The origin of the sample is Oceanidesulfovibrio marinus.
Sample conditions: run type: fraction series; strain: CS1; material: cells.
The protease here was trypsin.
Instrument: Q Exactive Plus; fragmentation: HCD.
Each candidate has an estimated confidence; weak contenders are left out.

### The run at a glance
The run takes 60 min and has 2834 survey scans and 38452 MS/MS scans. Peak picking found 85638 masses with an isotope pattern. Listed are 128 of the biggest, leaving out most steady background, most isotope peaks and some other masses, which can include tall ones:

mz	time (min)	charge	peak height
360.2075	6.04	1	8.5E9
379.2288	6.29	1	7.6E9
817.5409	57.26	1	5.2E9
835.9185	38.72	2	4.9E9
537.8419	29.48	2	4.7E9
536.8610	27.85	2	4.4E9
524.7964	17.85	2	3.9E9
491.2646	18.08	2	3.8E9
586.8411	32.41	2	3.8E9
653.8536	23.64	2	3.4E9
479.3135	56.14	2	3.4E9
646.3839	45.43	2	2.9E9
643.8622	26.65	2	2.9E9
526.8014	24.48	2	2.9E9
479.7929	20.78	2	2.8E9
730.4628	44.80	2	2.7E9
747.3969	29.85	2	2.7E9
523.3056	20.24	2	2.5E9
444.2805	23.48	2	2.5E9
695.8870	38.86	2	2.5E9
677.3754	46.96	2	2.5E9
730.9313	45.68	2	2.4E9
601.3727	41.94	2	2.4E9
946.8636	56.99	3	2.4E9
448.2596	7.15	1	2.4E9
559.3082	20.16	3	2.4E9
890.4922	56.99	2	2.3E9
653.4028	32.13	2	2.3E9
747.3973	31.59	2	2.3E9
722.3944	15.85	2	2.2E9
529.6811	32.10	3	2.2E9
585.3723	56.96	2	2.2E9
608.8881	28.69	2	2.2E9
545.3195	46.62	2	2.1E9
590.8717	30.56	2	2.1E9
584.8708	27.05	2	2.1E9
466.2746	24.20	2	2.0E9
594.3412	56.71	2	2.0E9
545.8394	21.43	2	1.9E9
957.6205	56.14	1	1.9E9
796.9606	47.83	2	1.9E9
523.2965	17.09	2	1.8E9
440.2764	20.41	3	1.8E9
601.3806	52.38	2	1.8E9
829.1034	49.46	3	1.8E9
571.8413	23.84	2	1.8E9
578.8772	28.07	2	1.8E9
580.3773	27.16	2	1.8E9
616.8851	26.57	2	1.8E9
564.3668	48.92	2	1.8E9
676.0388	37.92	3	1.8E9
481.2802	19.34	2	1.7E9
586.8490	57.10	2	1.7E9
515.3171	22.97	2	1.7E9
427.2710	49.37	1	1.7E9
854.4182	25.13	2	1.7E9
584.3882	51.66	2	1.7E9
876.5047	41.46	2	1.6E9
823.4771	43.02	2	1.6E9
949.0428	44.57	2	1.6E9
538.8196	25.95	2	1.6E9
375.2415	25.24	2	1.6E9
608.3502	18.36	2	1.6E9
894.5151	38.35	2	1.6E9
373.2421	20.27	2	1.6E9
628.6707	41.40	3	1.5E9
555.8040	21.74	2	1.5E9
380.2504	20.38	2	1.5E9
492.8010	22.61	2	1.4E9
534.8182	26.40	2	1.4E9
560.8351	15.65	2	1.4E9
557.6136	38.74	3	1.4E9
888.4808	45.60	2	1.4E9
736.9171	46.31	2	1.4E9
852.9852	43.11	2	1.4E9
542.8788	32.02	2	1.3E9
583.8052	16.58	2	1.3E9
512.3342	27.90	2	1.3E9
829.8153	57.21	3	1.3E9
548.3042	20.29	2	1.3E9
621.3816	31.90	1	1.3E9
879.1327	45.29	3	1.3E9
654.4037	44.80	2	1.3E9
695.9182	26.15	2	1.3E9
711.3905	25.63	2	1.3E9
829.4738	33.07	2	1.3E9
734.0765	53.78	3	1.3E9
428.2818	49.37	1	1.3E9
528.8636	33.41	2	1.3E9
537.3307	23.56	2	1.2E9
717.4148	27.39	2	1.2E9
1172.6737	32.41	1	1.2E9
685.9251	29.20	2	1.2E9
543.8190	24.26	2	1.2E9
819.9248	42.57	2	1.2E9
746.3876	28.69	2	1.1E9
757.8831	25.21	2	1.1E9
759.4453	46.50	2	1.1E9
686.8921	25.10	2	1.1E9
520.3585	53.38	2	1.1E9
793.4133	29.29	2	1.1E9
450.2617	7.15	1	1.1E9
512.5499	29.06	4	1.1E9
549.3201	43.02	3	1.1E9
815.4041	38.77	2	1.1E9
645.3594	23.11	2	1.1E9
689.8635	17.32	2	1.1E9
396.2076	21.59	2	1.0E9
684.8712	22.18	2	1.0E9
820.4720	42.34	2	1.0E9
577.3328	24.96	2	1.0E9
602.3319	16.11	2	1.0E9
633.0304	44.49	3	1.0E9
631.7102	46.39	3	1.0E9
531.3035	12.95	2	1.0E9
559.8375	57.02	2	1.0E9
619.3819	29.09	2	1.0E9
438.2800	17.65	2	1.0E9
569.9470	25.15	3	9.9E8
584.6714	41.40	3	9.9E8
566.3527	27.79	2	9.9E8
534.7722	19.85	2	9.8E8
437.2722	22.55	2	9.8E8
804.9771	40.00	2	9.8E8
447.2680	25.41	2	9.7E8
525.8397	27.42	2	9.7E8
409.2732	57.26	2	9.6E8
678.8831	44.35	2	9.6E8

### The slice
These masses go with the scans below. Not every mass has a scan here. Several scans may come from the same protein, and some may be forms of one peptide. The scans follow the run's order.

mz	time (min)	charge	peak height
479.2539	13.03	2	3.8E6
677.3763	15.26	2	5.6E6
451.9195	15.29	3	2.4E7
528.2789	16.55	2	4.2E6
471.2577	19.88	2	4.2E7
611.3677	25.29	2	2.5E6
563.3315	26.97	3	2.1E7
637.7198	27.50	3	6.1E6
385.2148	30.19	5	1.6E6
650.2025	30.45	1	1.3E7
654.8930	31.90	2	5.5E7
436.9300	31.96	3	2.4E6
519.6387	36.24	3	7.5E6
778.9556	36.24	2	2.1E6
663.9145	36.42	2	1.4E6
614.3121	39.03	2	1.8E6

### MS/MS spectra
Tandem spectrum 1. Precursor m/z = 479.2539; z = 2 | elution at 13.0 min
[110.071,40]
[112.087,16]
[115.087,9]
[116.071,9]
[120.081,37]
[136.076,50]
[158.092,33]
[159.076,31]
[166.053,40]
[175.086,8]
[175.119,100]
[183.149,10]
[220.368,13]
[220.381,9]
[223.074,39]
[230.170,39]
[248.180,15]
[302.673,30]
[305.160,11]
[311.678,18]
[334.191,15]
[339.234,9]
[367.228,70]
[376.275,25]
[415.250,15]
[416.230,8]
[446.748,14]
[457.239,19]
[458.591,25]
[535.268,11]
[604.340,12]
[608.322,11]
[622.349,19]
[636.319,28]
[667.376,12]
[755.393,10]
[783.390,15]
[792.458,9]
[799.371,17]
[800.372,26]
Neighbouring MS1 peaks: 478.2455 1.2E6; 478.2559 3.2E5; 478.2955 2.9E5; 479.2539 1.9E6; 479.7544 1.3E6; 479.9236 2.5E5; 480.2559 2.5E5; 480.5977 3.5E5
Sequences that fit:
* [TMT6plex]-HPGTLGM[Oxidation] - high, 95%
Annotated peaks: [(110.071, "imm(H)"), (159.076, "y2-CH4SO"), (166.053, "y1"), (223.074, "y2"), (230.170, "cleaved tag"), (302.673, "b4-H2O²⁺"), (311.678, "b4²⁺"), (339.234, "a1"), (367.228, "b1"), (604.340, "b4-H2O"), (622.349, "b4"), (792.458, "b6")]

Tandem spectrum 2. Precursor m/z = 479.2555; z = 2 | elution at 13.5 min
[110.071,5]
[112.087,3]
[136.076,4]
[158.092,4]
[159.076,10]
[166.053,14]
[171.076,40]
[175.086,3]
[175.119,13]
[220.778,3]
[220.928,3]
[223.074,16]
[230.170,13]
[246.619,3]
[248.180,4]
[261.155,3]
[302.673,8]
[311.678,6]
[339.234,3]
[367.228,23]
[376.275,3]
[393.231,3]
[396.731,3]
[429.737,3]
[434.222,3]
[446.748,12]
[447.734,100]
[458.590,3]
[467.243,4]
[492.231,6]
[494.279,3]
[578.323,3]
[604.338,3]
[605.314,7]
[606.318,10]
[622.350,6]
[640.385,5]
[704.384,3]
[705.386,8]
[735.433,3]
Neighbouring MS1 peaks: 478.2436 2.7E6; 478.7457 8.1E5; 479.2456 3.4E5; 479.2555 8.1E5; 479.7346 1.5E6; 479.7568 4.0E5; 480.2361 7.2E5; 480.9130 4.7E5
The same precursor as scan 1. Recurring here: scan 1's b1, b4, b4²⁺, y1 and y2.
Sequences that fit:
* [TMT6plex]-HPGTLGM[Oxidation] - very high, 98%
Annotated peaks: [(110.071, "imm(H)"), (159.076, "y2-CH4SO"), (166.053, "y1"), (223.074, "y2"), (230.170, "cleaved tag"), (302.673, "b4-H2O²⁺"), (311.678, "b4²⁺"), (339.234, "a1"), (367.228, "b1"), (396.731, "b6²⁺"), (604.338, "b4-H2O"), (622.350, "b4"), (735.433, "b5")]

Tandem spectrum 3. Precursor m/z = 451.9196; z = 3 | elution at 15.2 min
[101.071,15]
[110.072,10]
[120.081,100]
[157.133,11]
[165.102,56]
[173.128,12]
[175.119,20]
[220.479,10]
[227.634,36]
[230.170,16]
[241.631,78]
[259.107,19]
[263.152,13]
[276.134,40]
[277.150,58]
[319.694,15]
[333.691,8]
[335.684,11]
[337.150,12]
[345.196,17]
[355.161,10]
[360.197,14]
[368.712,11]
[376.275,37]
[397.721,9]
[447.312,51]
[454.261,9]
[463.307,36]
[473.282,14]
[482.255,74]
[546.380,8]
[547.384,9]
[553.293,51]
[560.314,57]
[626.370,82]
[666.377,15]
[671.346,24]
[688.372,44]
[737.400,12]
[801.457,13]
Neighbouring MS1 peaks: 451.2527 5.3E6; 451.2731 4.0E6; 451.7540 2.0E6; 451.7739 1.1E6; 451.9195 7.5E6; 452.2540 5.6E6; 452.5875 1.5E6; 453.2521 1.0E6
Sequences that fit:
* [TMT6plex]-DHALQSLNAR - very high, 99%
Annotated peaks: [(101.071, "imm(Q)"), (110.072, "imm(H)"), (175.119, "y1"), (230.170, "cleaved tag"), (241.631, "b2²⁺"), (277.150, "b3²⁺"), (333.691, "b4²⁺"), (335.684, "y6-H2O²⁺"), (345.196, "b1"), (360.197, "y3"), (397.721, "b5²⁺"), (454.261, "a2"), (473.282, "y4"), (482.255, "b2"), (553.293, "b3"), (560.314, "y5"), (666.377, "b4"), (671.346, "y6-NH3"), (688.372, "y6"), (801.457, "y7")]

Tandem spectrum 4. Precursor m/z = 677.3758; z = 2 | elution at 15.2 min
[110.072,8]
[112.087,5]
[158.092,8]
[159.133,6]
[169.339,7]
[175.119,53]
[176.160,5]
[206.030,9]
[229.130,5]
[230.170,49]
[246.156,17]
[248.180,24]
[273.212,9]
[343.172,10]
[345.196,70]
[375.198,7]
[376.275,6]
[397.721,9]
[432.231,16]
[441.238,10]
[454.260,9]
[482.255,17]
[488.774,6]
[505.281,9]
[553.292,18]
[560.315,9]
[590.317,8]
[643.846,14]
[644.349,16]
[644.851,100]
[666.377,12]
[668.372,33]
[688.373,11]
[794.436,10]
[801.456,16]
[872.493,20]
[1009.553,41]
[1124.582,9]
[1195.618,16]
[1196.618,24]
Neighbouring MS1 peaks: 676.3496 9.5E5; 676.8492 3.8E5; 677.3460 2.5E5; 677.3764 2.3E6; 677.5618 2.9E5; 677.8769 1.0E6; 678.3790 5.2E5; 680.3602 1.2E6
The same neutral mass as scan 3, in a different charge state and at about the same time. The peaks in common include that scan's b2, b3, b4, b5²⁺, y1, y5, y6 and y7.
Sequences that fit:
* [TMT6plex]-DHALQSLNAR - very high, 99%
Annotated peaks: [(110.072, "imm(H)"), (112.087, "imm(R-NH3)"), (158.092, "y1-NH3"), (175.119, "y1"), (229.130, "y2-NH3"), (230.170, "cleaved tag"), (246.156, "y2"), (343.172, "y3-NH3"), (345.196, "b1"), (397.721, "b5²⁺"), (432.231, "b6-H2O²⁺"), (441.238, "b6²⁺"), (454.260, "a2"), (482.255, "b2"), (488.774, "b7-H2O²⁺"), (505.281, "y9²⁺"), (553.292, "b3"), (560.315, "y5"), (590.317, "b9²⁺"), (666.377, "b4"), (668.372, "precursor-H2O²⁺"), (688.373, "y6"), (794.436, "b5"), (801.456, "y7"), (872.493, "y8"), (1009.553, "y9")]

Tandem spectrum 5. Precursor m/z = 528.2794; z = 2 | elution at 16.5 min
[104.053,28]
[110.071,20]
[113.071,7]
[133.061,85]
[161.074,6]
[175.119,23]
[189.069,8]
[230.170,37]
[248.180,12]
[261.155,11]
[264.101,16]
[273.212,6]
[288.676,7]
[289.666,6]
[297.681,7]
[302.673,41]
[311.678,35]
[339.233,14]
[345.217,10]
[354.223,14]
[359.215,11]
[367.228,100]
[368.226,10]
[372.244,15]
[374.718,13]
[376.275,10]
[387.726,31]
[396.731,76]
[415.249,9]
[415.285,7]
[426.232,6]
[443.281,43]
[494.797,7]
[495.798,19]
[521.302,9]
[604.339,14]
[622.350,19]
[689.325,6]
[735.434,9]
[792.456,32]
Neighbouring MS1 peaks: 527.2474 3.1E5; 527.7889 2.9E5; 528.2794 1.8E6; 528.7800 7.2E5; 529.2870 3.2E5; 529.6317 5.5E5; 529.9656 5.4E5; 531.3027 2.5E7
Relative to scan 2, the neutral mass is about 98.05 Da heavier. The peaks in common include that scan's b1, b4, b4²⁺, b5 and b6²⁺. Shifted by that mass: that scan's y1 to 264.101 (y2 here).
Sequences that fit:
* [TMT6plex]-HPGTLGMN - very high, 99%
Annotated peaks: [(104.053, "imm(M)"), (110.071, "imm(H)"), (133.061, "y1"), (161.074, "GM-CO internal"), (189.069, "GM internal"), (230.170, "cleaved tag"), (264.101, "y2"), (302.673, "b4-H2O²⁺"), (311.678, "b4²⁺"), (339.233, "a1"), (359.215, "b5-H2O²⁺"), (367.228, "b1"), (387.726, "b6-H2O²⁺"), (396.731, "b6²⁺"), (426.232, "PGTLG internal"), (521.302, "b3"), (604.339, "b4-H2O"), (622.350, "b4"), (689.325, "y7"), (735.434, "b5"), (792.456, "b6")]

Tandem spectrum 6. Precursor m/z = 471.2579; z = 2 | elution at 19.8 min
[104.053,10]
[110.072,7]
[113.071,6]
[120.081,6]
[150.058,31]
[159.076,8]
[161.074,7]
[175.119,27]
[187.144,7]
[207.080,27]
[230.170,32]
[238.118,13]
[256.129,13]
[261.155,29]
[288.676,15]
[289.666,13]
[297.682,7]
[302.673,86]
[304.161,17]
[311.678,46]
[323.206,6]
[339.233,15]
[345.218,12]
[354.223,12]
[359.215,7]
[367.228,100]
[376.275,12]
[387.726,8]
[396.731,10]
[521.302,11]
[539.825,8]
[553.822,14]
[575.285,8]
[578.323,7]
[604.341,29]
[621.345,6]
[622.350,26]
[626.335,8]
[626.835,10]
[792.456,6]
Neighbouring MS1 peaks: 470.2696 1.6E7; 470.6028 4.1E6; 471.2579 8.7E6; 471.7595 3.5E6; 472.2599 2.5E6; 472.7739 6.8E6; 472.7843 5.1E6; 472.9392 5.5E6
Against scan 1, the neutral mass is about 15.99 Da lighter. Shared peaks include that scan's b1, b4, b4²⁺ and b6. Moved by the same mass: that scan's y1 to 150.058, y2 to 207.080.
Sequences that fit:
* [TMT6plex]-HPGTLGM - high, 95%
Annotated peaks: [(104.053, "imm(M)"), (110.072, "imm(H)"), (150.058, "y1"), (159.076, "GT internal"), (207.080, "y2"), (230.170, "cleaved tag"), (238.118, "PGT-H2O internal"), (256.129, "PGT internal"), (302.673, "b4-H2O²⁺"), (311.678, "b4²⁺"), (339.233, "a1"), (359.215, "b5-H2O²⁺"), (367.228, "b1"), (387.726, "b6-H2O²⁺"), (396.731, "b6²⁺"), (521.302, "b3"), (575.285, "y6"), (604.341, "b4-H2O"), (622.350, "b4"), (792.456, "b6")]

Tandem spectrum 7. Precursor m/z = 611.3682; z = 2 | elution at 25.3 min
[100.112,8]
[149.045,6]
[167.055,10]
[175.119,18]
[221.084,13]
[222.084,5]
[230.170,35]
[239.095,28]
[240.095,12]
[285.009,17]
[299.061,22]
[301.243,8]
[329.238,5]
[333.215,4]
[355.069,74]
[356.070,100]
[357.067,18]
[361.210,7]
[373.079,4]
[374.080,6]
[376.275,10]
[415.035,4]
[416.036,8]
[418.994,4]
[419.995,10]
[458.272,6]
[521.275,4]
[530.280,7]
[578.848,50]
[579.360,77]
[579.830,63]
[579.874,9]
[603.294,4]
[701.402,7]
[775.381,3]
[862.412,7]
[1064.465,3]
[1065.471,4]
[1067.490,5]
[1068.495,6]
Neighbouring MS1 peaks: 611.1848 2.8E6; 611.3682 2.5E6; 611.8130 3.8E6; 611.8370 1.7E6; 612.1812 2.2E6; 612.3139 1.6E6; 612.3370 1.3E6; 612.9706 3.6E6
Sequences that fit:
* [TMT6plex]-VM[Oxidation]ELAGK[TMT6plex] - high, 90%
Annotated peaks: [(230.170, "cleaved tag"), (301.243, "a1"), (329.238, "b1"), (376.275, "y1"), (458.272, "b2-H2O")]

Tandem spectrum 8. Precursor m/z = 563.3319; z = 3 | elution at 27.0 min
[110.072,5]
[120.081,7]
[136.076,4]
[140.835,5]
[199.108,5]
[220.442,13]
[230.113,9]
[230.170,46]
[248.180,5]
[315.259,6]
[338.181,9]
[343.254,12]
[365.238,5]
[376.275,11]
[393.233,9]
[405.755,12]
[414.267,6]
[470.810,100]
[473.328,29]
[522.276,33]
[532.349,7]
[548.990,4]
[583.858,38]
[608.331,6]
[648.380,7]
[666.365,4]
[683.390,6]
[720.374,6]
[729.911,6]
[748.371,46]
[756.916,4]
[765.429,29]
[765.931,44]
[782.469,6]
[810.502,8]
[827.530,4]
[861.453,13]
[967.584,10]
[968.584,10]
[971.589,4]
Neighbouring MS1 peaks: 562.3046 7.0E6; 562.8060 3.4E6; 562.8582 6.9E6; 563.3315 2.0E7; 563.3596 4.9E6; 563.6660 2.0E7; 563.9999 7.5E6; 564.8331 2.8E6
Sequences that fit:
* [TMT6plex]-YEPELPTRPK[TMT6plex] - very high, 99%
Annotated peaks: [(136.076, "imm(Y)"), (199.108, "PT internal"), (230.170, "cleaved tag"), (365.238, "a1"), (376.275, "y1"), (393.233, "b1"), (405.755, "y5-NH3²⁺"), (414.267, "y5²⁺"), (470.810, "y6²⁺"), (473.328, "y2"), (522.276, "b2"), (583.858, "y8²⁺"), (608.331, "b8²⁺"), (648.380, "y9²⁺"), (720.374, "a4"), (748.371, "b4"), (810.502, "y5-NH3"), (827.530, "y5"), (861.453, "b5")]

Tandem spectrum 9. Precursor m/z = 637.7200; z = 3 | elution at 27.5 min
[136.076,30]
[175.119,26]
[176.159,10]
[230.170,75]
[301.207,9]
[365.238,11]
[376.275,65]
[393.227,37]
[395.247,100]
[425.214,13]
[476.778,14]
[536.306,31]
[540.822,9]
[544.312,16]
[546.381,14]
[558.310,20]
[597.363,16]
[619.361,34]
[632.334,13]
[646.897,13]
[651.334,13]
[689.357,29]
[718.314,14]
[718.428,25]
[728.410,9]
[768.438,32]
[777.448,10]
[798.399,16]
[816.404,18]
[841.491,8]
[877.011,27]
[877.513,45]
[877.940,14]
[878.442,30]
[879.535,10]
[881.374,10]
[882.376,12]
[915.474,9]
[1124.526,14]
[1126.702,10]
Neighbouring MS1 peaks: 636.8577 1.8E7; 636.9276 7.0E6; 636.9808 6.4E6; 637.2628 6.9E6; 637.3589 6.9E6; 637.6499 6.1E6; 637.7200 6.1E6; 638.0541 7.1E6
Sequences that fit:
* [TMT6plex]-AQAERPVVIVGADK[TMT6plex] - high, 90%
Annotated peaks: [(230.170, "cleaved tag"), (301.207, "b1"), (376.275, "y1"), (393.227, "b5²⁺"), (540.822, "b8²⁺"), (597.363, "b9²⁺"), (619.361, "y4"), (646.897, "b10²⁺"), (718.428, "y5"), (768.438, "b13²⁺"), (1126.702, "y9")]
Likely interfering peptide: [TMT6plex]-GNSVDNVLYGEAGNDR, charge 3, m/z 636.98; its peaks: y1 175.119, y7 718.314, b6 816.404, y8 881.374, b7 915.474

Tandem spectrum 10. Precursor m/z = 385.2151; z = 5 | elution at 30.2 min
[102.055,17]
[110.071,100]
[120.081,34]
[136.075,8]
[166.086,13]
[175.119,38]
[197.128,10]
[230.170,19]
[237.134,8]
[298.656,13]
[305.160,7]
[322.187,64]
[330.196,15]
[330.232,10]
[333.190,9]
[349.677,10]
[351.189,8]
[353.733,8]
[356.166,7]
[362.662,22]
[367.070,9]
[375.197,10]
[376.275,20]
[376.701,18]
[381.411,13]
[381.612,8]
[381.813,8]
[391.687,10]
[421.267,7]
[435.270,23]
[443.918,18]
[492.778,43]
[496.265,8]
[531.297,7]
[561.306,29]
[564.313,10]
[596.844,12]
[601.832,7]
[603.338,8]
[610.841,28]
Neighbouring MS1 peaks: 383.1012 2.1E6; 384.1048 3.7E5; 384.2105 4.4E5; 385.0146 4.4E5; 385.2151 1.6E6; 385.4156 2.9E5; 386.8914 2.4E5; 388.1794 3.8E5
Sequences that fit:
* [TMT6plex]-IC[Carbamidomethyl]RPLDHVHELFR picked at isotope +1 - very high, 99%
Annotated peaks: [(102.055, "imm(E)"), (110.071, "imm(H)"), (120.081, "imm(F)"), (175.119, "y1"), (230.170, "cleaved tag"), (237.134, "HV internal"), (305.160, "y2-NH3"), (322.187, "y2"), (330.196, "b3²⁺"), (351.189, "y5²⁺"), (381.411, "precursor-H2O⁵⁺"), (381.612, "precursor-NH3⁵⁺"), (381.813, "precursor-NH3⁵⁺ M+1"), (435.270, "y3"), (492.778, "b6²⁺"), (496.265, "b10³⁺"), (561.306, "b7²⁺"), (564.313, "y4"), (601.832, "b8-H2O²⁺"), (610.841, "b8²⁺")]

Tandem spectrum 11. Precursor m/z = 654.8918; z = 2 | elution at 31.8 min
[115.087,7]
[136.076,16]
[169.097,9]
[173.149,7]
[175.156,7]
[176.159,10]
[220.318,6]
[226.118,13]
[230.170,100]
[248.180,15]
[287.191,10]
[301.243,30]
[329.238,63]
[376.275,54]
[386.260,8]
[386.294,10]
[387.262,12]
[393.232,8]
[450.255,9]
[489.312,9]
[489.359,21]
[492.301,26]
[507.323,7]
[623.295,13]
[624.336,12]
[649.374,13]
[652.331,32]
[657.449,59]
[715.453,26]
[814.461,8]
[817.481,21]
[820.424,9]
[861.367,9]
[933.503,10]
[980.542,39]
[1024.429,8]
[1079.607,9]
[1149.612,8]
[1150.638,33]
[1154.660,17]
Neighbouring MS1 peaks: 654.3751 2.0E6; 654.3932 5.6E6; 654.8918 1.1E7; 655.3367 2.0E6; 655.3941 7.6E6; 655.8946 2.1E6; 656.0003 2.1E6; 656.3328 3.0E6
Sequences that fit:
* [TMT6plex]-VYC[Carbamidomethyl]PALK[TMT6plex] - very high, 99%
Annotated peaks: [(136.076, "imm(Y)"), (169.097, "PA internal"), (230.170, "cleaved tag"), (301.243, "a1"), (329.238, "b1"), (376.275, "y1"), (489.359, "y2"), (492.301, "b2"), (624.336, "a3"), (652.331, "b3"), (657.449, "y4"), (817.481, "y5"), (820.424, "b5"), (933.503, "b6"), (980.542, "y6")]

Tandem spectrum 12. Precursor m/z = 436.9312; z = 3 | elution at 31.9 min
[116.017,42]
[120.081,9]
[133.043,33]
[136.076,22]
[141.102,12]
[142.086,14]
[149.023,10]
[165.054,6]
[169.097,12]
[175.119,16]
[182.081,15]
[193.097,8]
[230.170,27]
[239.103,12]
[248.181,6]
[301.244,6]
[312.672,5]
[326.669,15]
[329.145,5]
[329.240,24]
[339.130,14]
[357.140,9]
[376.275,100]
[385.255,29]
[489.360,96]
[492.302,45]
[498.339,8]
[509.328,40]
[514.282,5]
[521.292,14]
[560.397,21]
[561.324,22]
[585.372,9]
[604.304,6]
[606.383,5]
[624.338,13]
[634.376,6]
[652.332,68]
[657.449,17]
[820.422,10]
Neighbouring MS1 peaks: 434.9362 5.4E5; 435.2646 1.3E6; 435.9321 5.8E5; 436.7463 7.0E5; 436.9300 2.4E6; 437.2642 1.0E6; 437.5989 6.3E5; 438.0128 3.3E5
Same neutral mass as scan 11, in a different charge state and at about the same time. Shared peaks include scan 11's b1, b2, b3, b5, y1, y2 and y4.
Sequences that fit:
* [TMT6plex]-VYC[Carbamidomethyl]PALK[TMT6plex] - very high, 99%
Annotated peaks: [(133.043, "imm(C(cam))"), (136.076, "imm(Y)"), (141.102, "PA-CO internal"), (169.097, "PA internal"), (230.170, "cleaved tag"), (301.244, "a1"), (329.240, "b1"), (376.275, "y1"), (489.360, "y2"), (492.302, "b2"), (560.397, "y3"), (624.338, "a3"), (652.332, "b3"), (657.449, "y4"), (820.422, "b5")]

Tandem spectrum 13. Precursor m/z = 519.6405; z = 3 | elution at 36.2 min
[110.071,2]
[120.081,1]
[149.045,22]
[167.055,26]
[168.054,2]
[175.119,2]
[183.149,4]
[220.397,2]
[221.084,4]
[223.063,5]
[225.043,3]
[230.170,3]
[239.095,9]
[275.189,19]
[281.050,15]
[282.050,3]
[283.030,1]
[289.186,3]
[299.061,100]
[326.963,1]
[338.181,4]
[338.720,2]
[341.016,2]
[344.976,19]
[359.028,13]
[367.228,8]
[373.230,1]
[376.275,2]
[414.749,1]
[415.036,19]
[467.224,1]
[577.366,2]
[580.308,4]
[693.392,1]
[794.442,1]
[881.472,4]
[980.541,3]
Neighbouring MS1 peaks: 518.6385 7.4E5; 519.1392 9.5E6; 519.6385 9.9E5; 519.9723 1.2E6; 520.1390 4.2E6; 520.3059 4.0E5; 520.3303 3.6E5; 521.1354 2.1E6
Sequences that fit:
* [TMT6plex]-HPIVSTILEYR - high, 90%
Annotated peaks: [(110.071, "imm(H)"), (175.119, "y1"), (230.170, "cleaved tag"), (289.186, "b3²⁺"), (338.181, "y2"), (338.720, "b4²⁺"), (367.228, "b1"), (373.230, "b5-H2O²⁺"), (467.224, "y3"), (577.366, "b3"), (580.308, "y4"), (693.392, "y5"), (794.442, "y6"), (881.472, "y7"), (980.541, "y8")]

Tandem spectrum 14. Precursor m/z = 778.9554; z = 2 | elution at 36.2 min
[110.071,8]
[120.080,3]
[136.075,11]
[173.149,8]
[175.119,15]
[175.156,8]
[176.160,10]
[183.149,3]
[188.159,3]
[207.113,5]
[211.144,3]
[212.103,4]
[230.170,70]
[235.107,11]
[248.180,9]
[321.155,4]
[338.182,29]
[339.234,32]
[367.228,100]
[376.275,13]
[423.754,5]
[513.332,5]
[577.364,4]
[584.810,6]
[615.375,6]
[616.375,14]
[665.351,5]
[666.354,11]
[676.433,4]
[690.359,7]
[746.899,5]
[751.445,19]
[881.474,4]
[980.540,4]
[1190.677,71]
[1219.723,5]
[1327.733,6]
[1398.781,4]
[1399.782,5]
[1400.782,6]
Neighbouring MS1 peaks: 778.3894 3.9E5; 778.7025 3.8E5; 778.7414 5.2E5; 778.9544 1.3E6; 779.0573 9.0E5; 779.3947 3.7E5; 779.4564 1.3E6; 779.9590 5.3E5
Same neutral mass as scan 13, in a different charge state and at about the same time. Shared peaks include that scan's b1, b3, y1, y2, y7 and y8.
Sequences that fit:
* [TMT6plex]-HPIVSTILEYR - very high, 99%
Annotated peaks: [(110.071, "imm(H)"), (136.075, "imm(Y)"), (175.119, "y1"), (183.149, "PI-CO internal"), (211.144, "PI internal"), (230.170, "cleaved tag"), (321.155, "y2-NH3"), (338.182, "y2"), (339.234, "a1"), (367.228, "b1"), (423.754, "b6-H2O²⁺"), (577.364, "b3"), (676.433, "b4"), (881.474, "y7"), (980.540, "y8"), (1190.677, "y10"), (1219.723, "b9")]

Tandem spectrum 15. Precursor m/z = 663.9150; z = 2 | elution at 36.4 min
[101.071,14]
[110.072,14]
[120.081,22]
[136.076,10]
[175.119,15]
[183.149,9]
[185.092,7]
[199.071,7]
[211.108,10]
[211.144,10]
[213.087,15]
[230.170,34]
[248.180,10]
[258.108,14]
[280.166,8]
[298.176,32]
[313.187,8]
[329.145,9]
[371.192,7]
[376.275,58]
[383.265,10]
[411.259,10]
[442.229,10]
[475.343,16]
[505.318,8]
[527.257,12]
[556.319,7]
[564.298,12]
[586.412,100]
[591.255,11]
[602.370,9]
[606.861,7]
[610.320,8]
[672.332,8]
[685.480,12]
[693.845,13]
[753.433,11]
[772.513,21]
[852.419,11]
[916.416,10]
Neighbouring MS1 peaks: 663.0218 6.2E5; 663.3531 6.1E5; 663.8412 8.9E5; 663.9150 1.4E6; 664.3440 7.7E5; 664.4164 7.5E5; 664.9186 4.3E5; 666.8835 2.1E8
Sequences that fit:
* LAQELSVPLK[TMT6plex] - very high, 99%
Annotated peaks: [(101.071, "imm(Q)"), (230.170, "cleaved tag"), (313.187, "b3"), (329.145, "AQE internal"), (371.192, "QEL internal"), (376.275, "y1"), (442.229, "b4"), (586.412, "y3"), (685.480, "y4"), (772.513, "y5")]

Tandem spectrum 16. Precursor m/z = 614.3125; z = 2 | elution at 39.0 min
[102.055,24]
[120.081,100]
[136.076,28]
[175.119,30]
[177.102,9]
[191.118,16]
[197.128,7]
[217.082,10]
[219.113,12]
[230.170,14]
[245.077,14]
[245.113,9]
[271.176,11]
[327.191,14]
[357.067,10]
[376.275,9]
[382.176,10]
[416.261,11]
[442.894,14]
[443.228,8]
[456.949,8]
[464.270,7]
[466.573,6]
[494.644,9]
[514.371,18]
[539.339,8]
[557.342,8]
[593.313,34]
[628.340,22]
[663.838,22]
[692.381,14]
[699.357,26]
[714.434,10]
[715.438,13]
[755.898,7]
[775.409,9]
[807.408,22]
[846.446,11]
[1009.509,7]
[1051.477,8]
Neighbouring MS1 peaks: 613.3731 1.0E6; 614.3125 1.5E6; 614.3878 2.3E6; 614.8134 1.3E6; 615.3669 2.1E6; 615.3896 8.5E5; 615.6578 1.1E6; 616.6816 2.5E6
Sequences that fit:
* AFYAFPDLQR - very high, 99%
Annotated peaks: [(120.081, "imm(F)"), (136.076, "imm(Y)"), (175.119, "y1"), (191.118, "a2"), (219.113, "b2"), (382.176, "b3"), (416.261, "y3"), (628.340, "y5"), (775.409, "y6"), (846.446, "y7"), (1009.509, "y8")]

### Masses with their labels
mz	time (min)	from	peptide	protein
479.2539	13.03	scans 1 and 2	[TMT6plex]-HPGTLGM[Oxidation]	VCBS repeat-containing protein (A0ABX6NKH0)
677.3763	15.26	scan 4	[TMT6plex]-DHALQSLNAR	DNA polymerase I (A0ABX6NIY4)
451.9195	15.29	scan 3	[TMT6plex]-DHALQSLNAR	DNA polymerase I (A0ABX6NIY4)
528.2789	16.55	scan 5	[TMT6plex]-HPGTLGMN	VCBS repeat-containing protein (A0ABX6NKH0)
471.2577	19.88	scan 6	[TMT6plex]-HPGTLGM	VCBS repeat-containing protein (A0ABX6NKH0)
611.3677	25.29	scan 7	[TMT6plex]-VM[Oxidation]ELAGK[TMT6plex]	DNA polymerase I (A0ABX6NIY4)
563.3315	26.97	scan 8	[TMT6plex]-YEPELPTRPK[TMT6plex]	DNA polymerase I (A0ABX6NIY4)
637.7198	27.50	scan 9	[TMT6plex]-AQAERPVVIVGADK[TMT6plex]	DNA polymerase I (A0ABX6NIY4)
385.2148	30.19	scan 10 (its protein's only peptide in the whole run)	[TMT6plex]-IC[Carbamidomethyl]RPLDHVHELFR picked at isotope +1	Methyltransferase domain-containing protein (A0ABX6NCL6) (rests on one peptide)
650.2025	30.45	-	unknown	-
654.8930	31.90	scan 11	[TMT6plex]-VYC[Carbamidomethyl]PALK[TMT6plex]	DNA polymerase I (A0ABX6NIY4)
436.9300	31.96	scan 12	[TMT6plex]-VYC[Carbamidomethyl]PALK[TMT6plex]	DNA polymerase I (A0ABX6NIY4)
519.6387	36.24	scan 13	[TMT6plex]-HPIVSTILEYR	DNA polymerase I (A0ABX6NIY4)
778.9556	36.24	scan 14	[TMT6plex]-HPIVSTILEYR	DNA polymerase I (A0ABX6NIY4)
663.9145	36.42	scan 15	LAQELSVPLK[TMT6plex]	DNA polymerase I (A0ABX6NIY4)
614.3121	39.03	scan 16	AFYAFPDLQR	DNA polymerase I (A0ABX6NIY4)

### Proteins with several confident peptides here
- Scans 1, 2, 5 and 6: 2 peptides of VCBS repeat-containing protein (E8L03_15220, A0ABX6NKH0). These scans cover residues 534-541 of its 570 residues.
- Scans 3, 4, 7, 8, 9, 11, 12, 13, 14, 15 and 16: 8 peptides of DNA polymerase I (E8L03_15100, A0ABX6NIY4). These scans cover residues 26-35, 130-143, 379-385, 428-437, 507-513, 558-568, 710-719 and 803-812 of its 871 residues.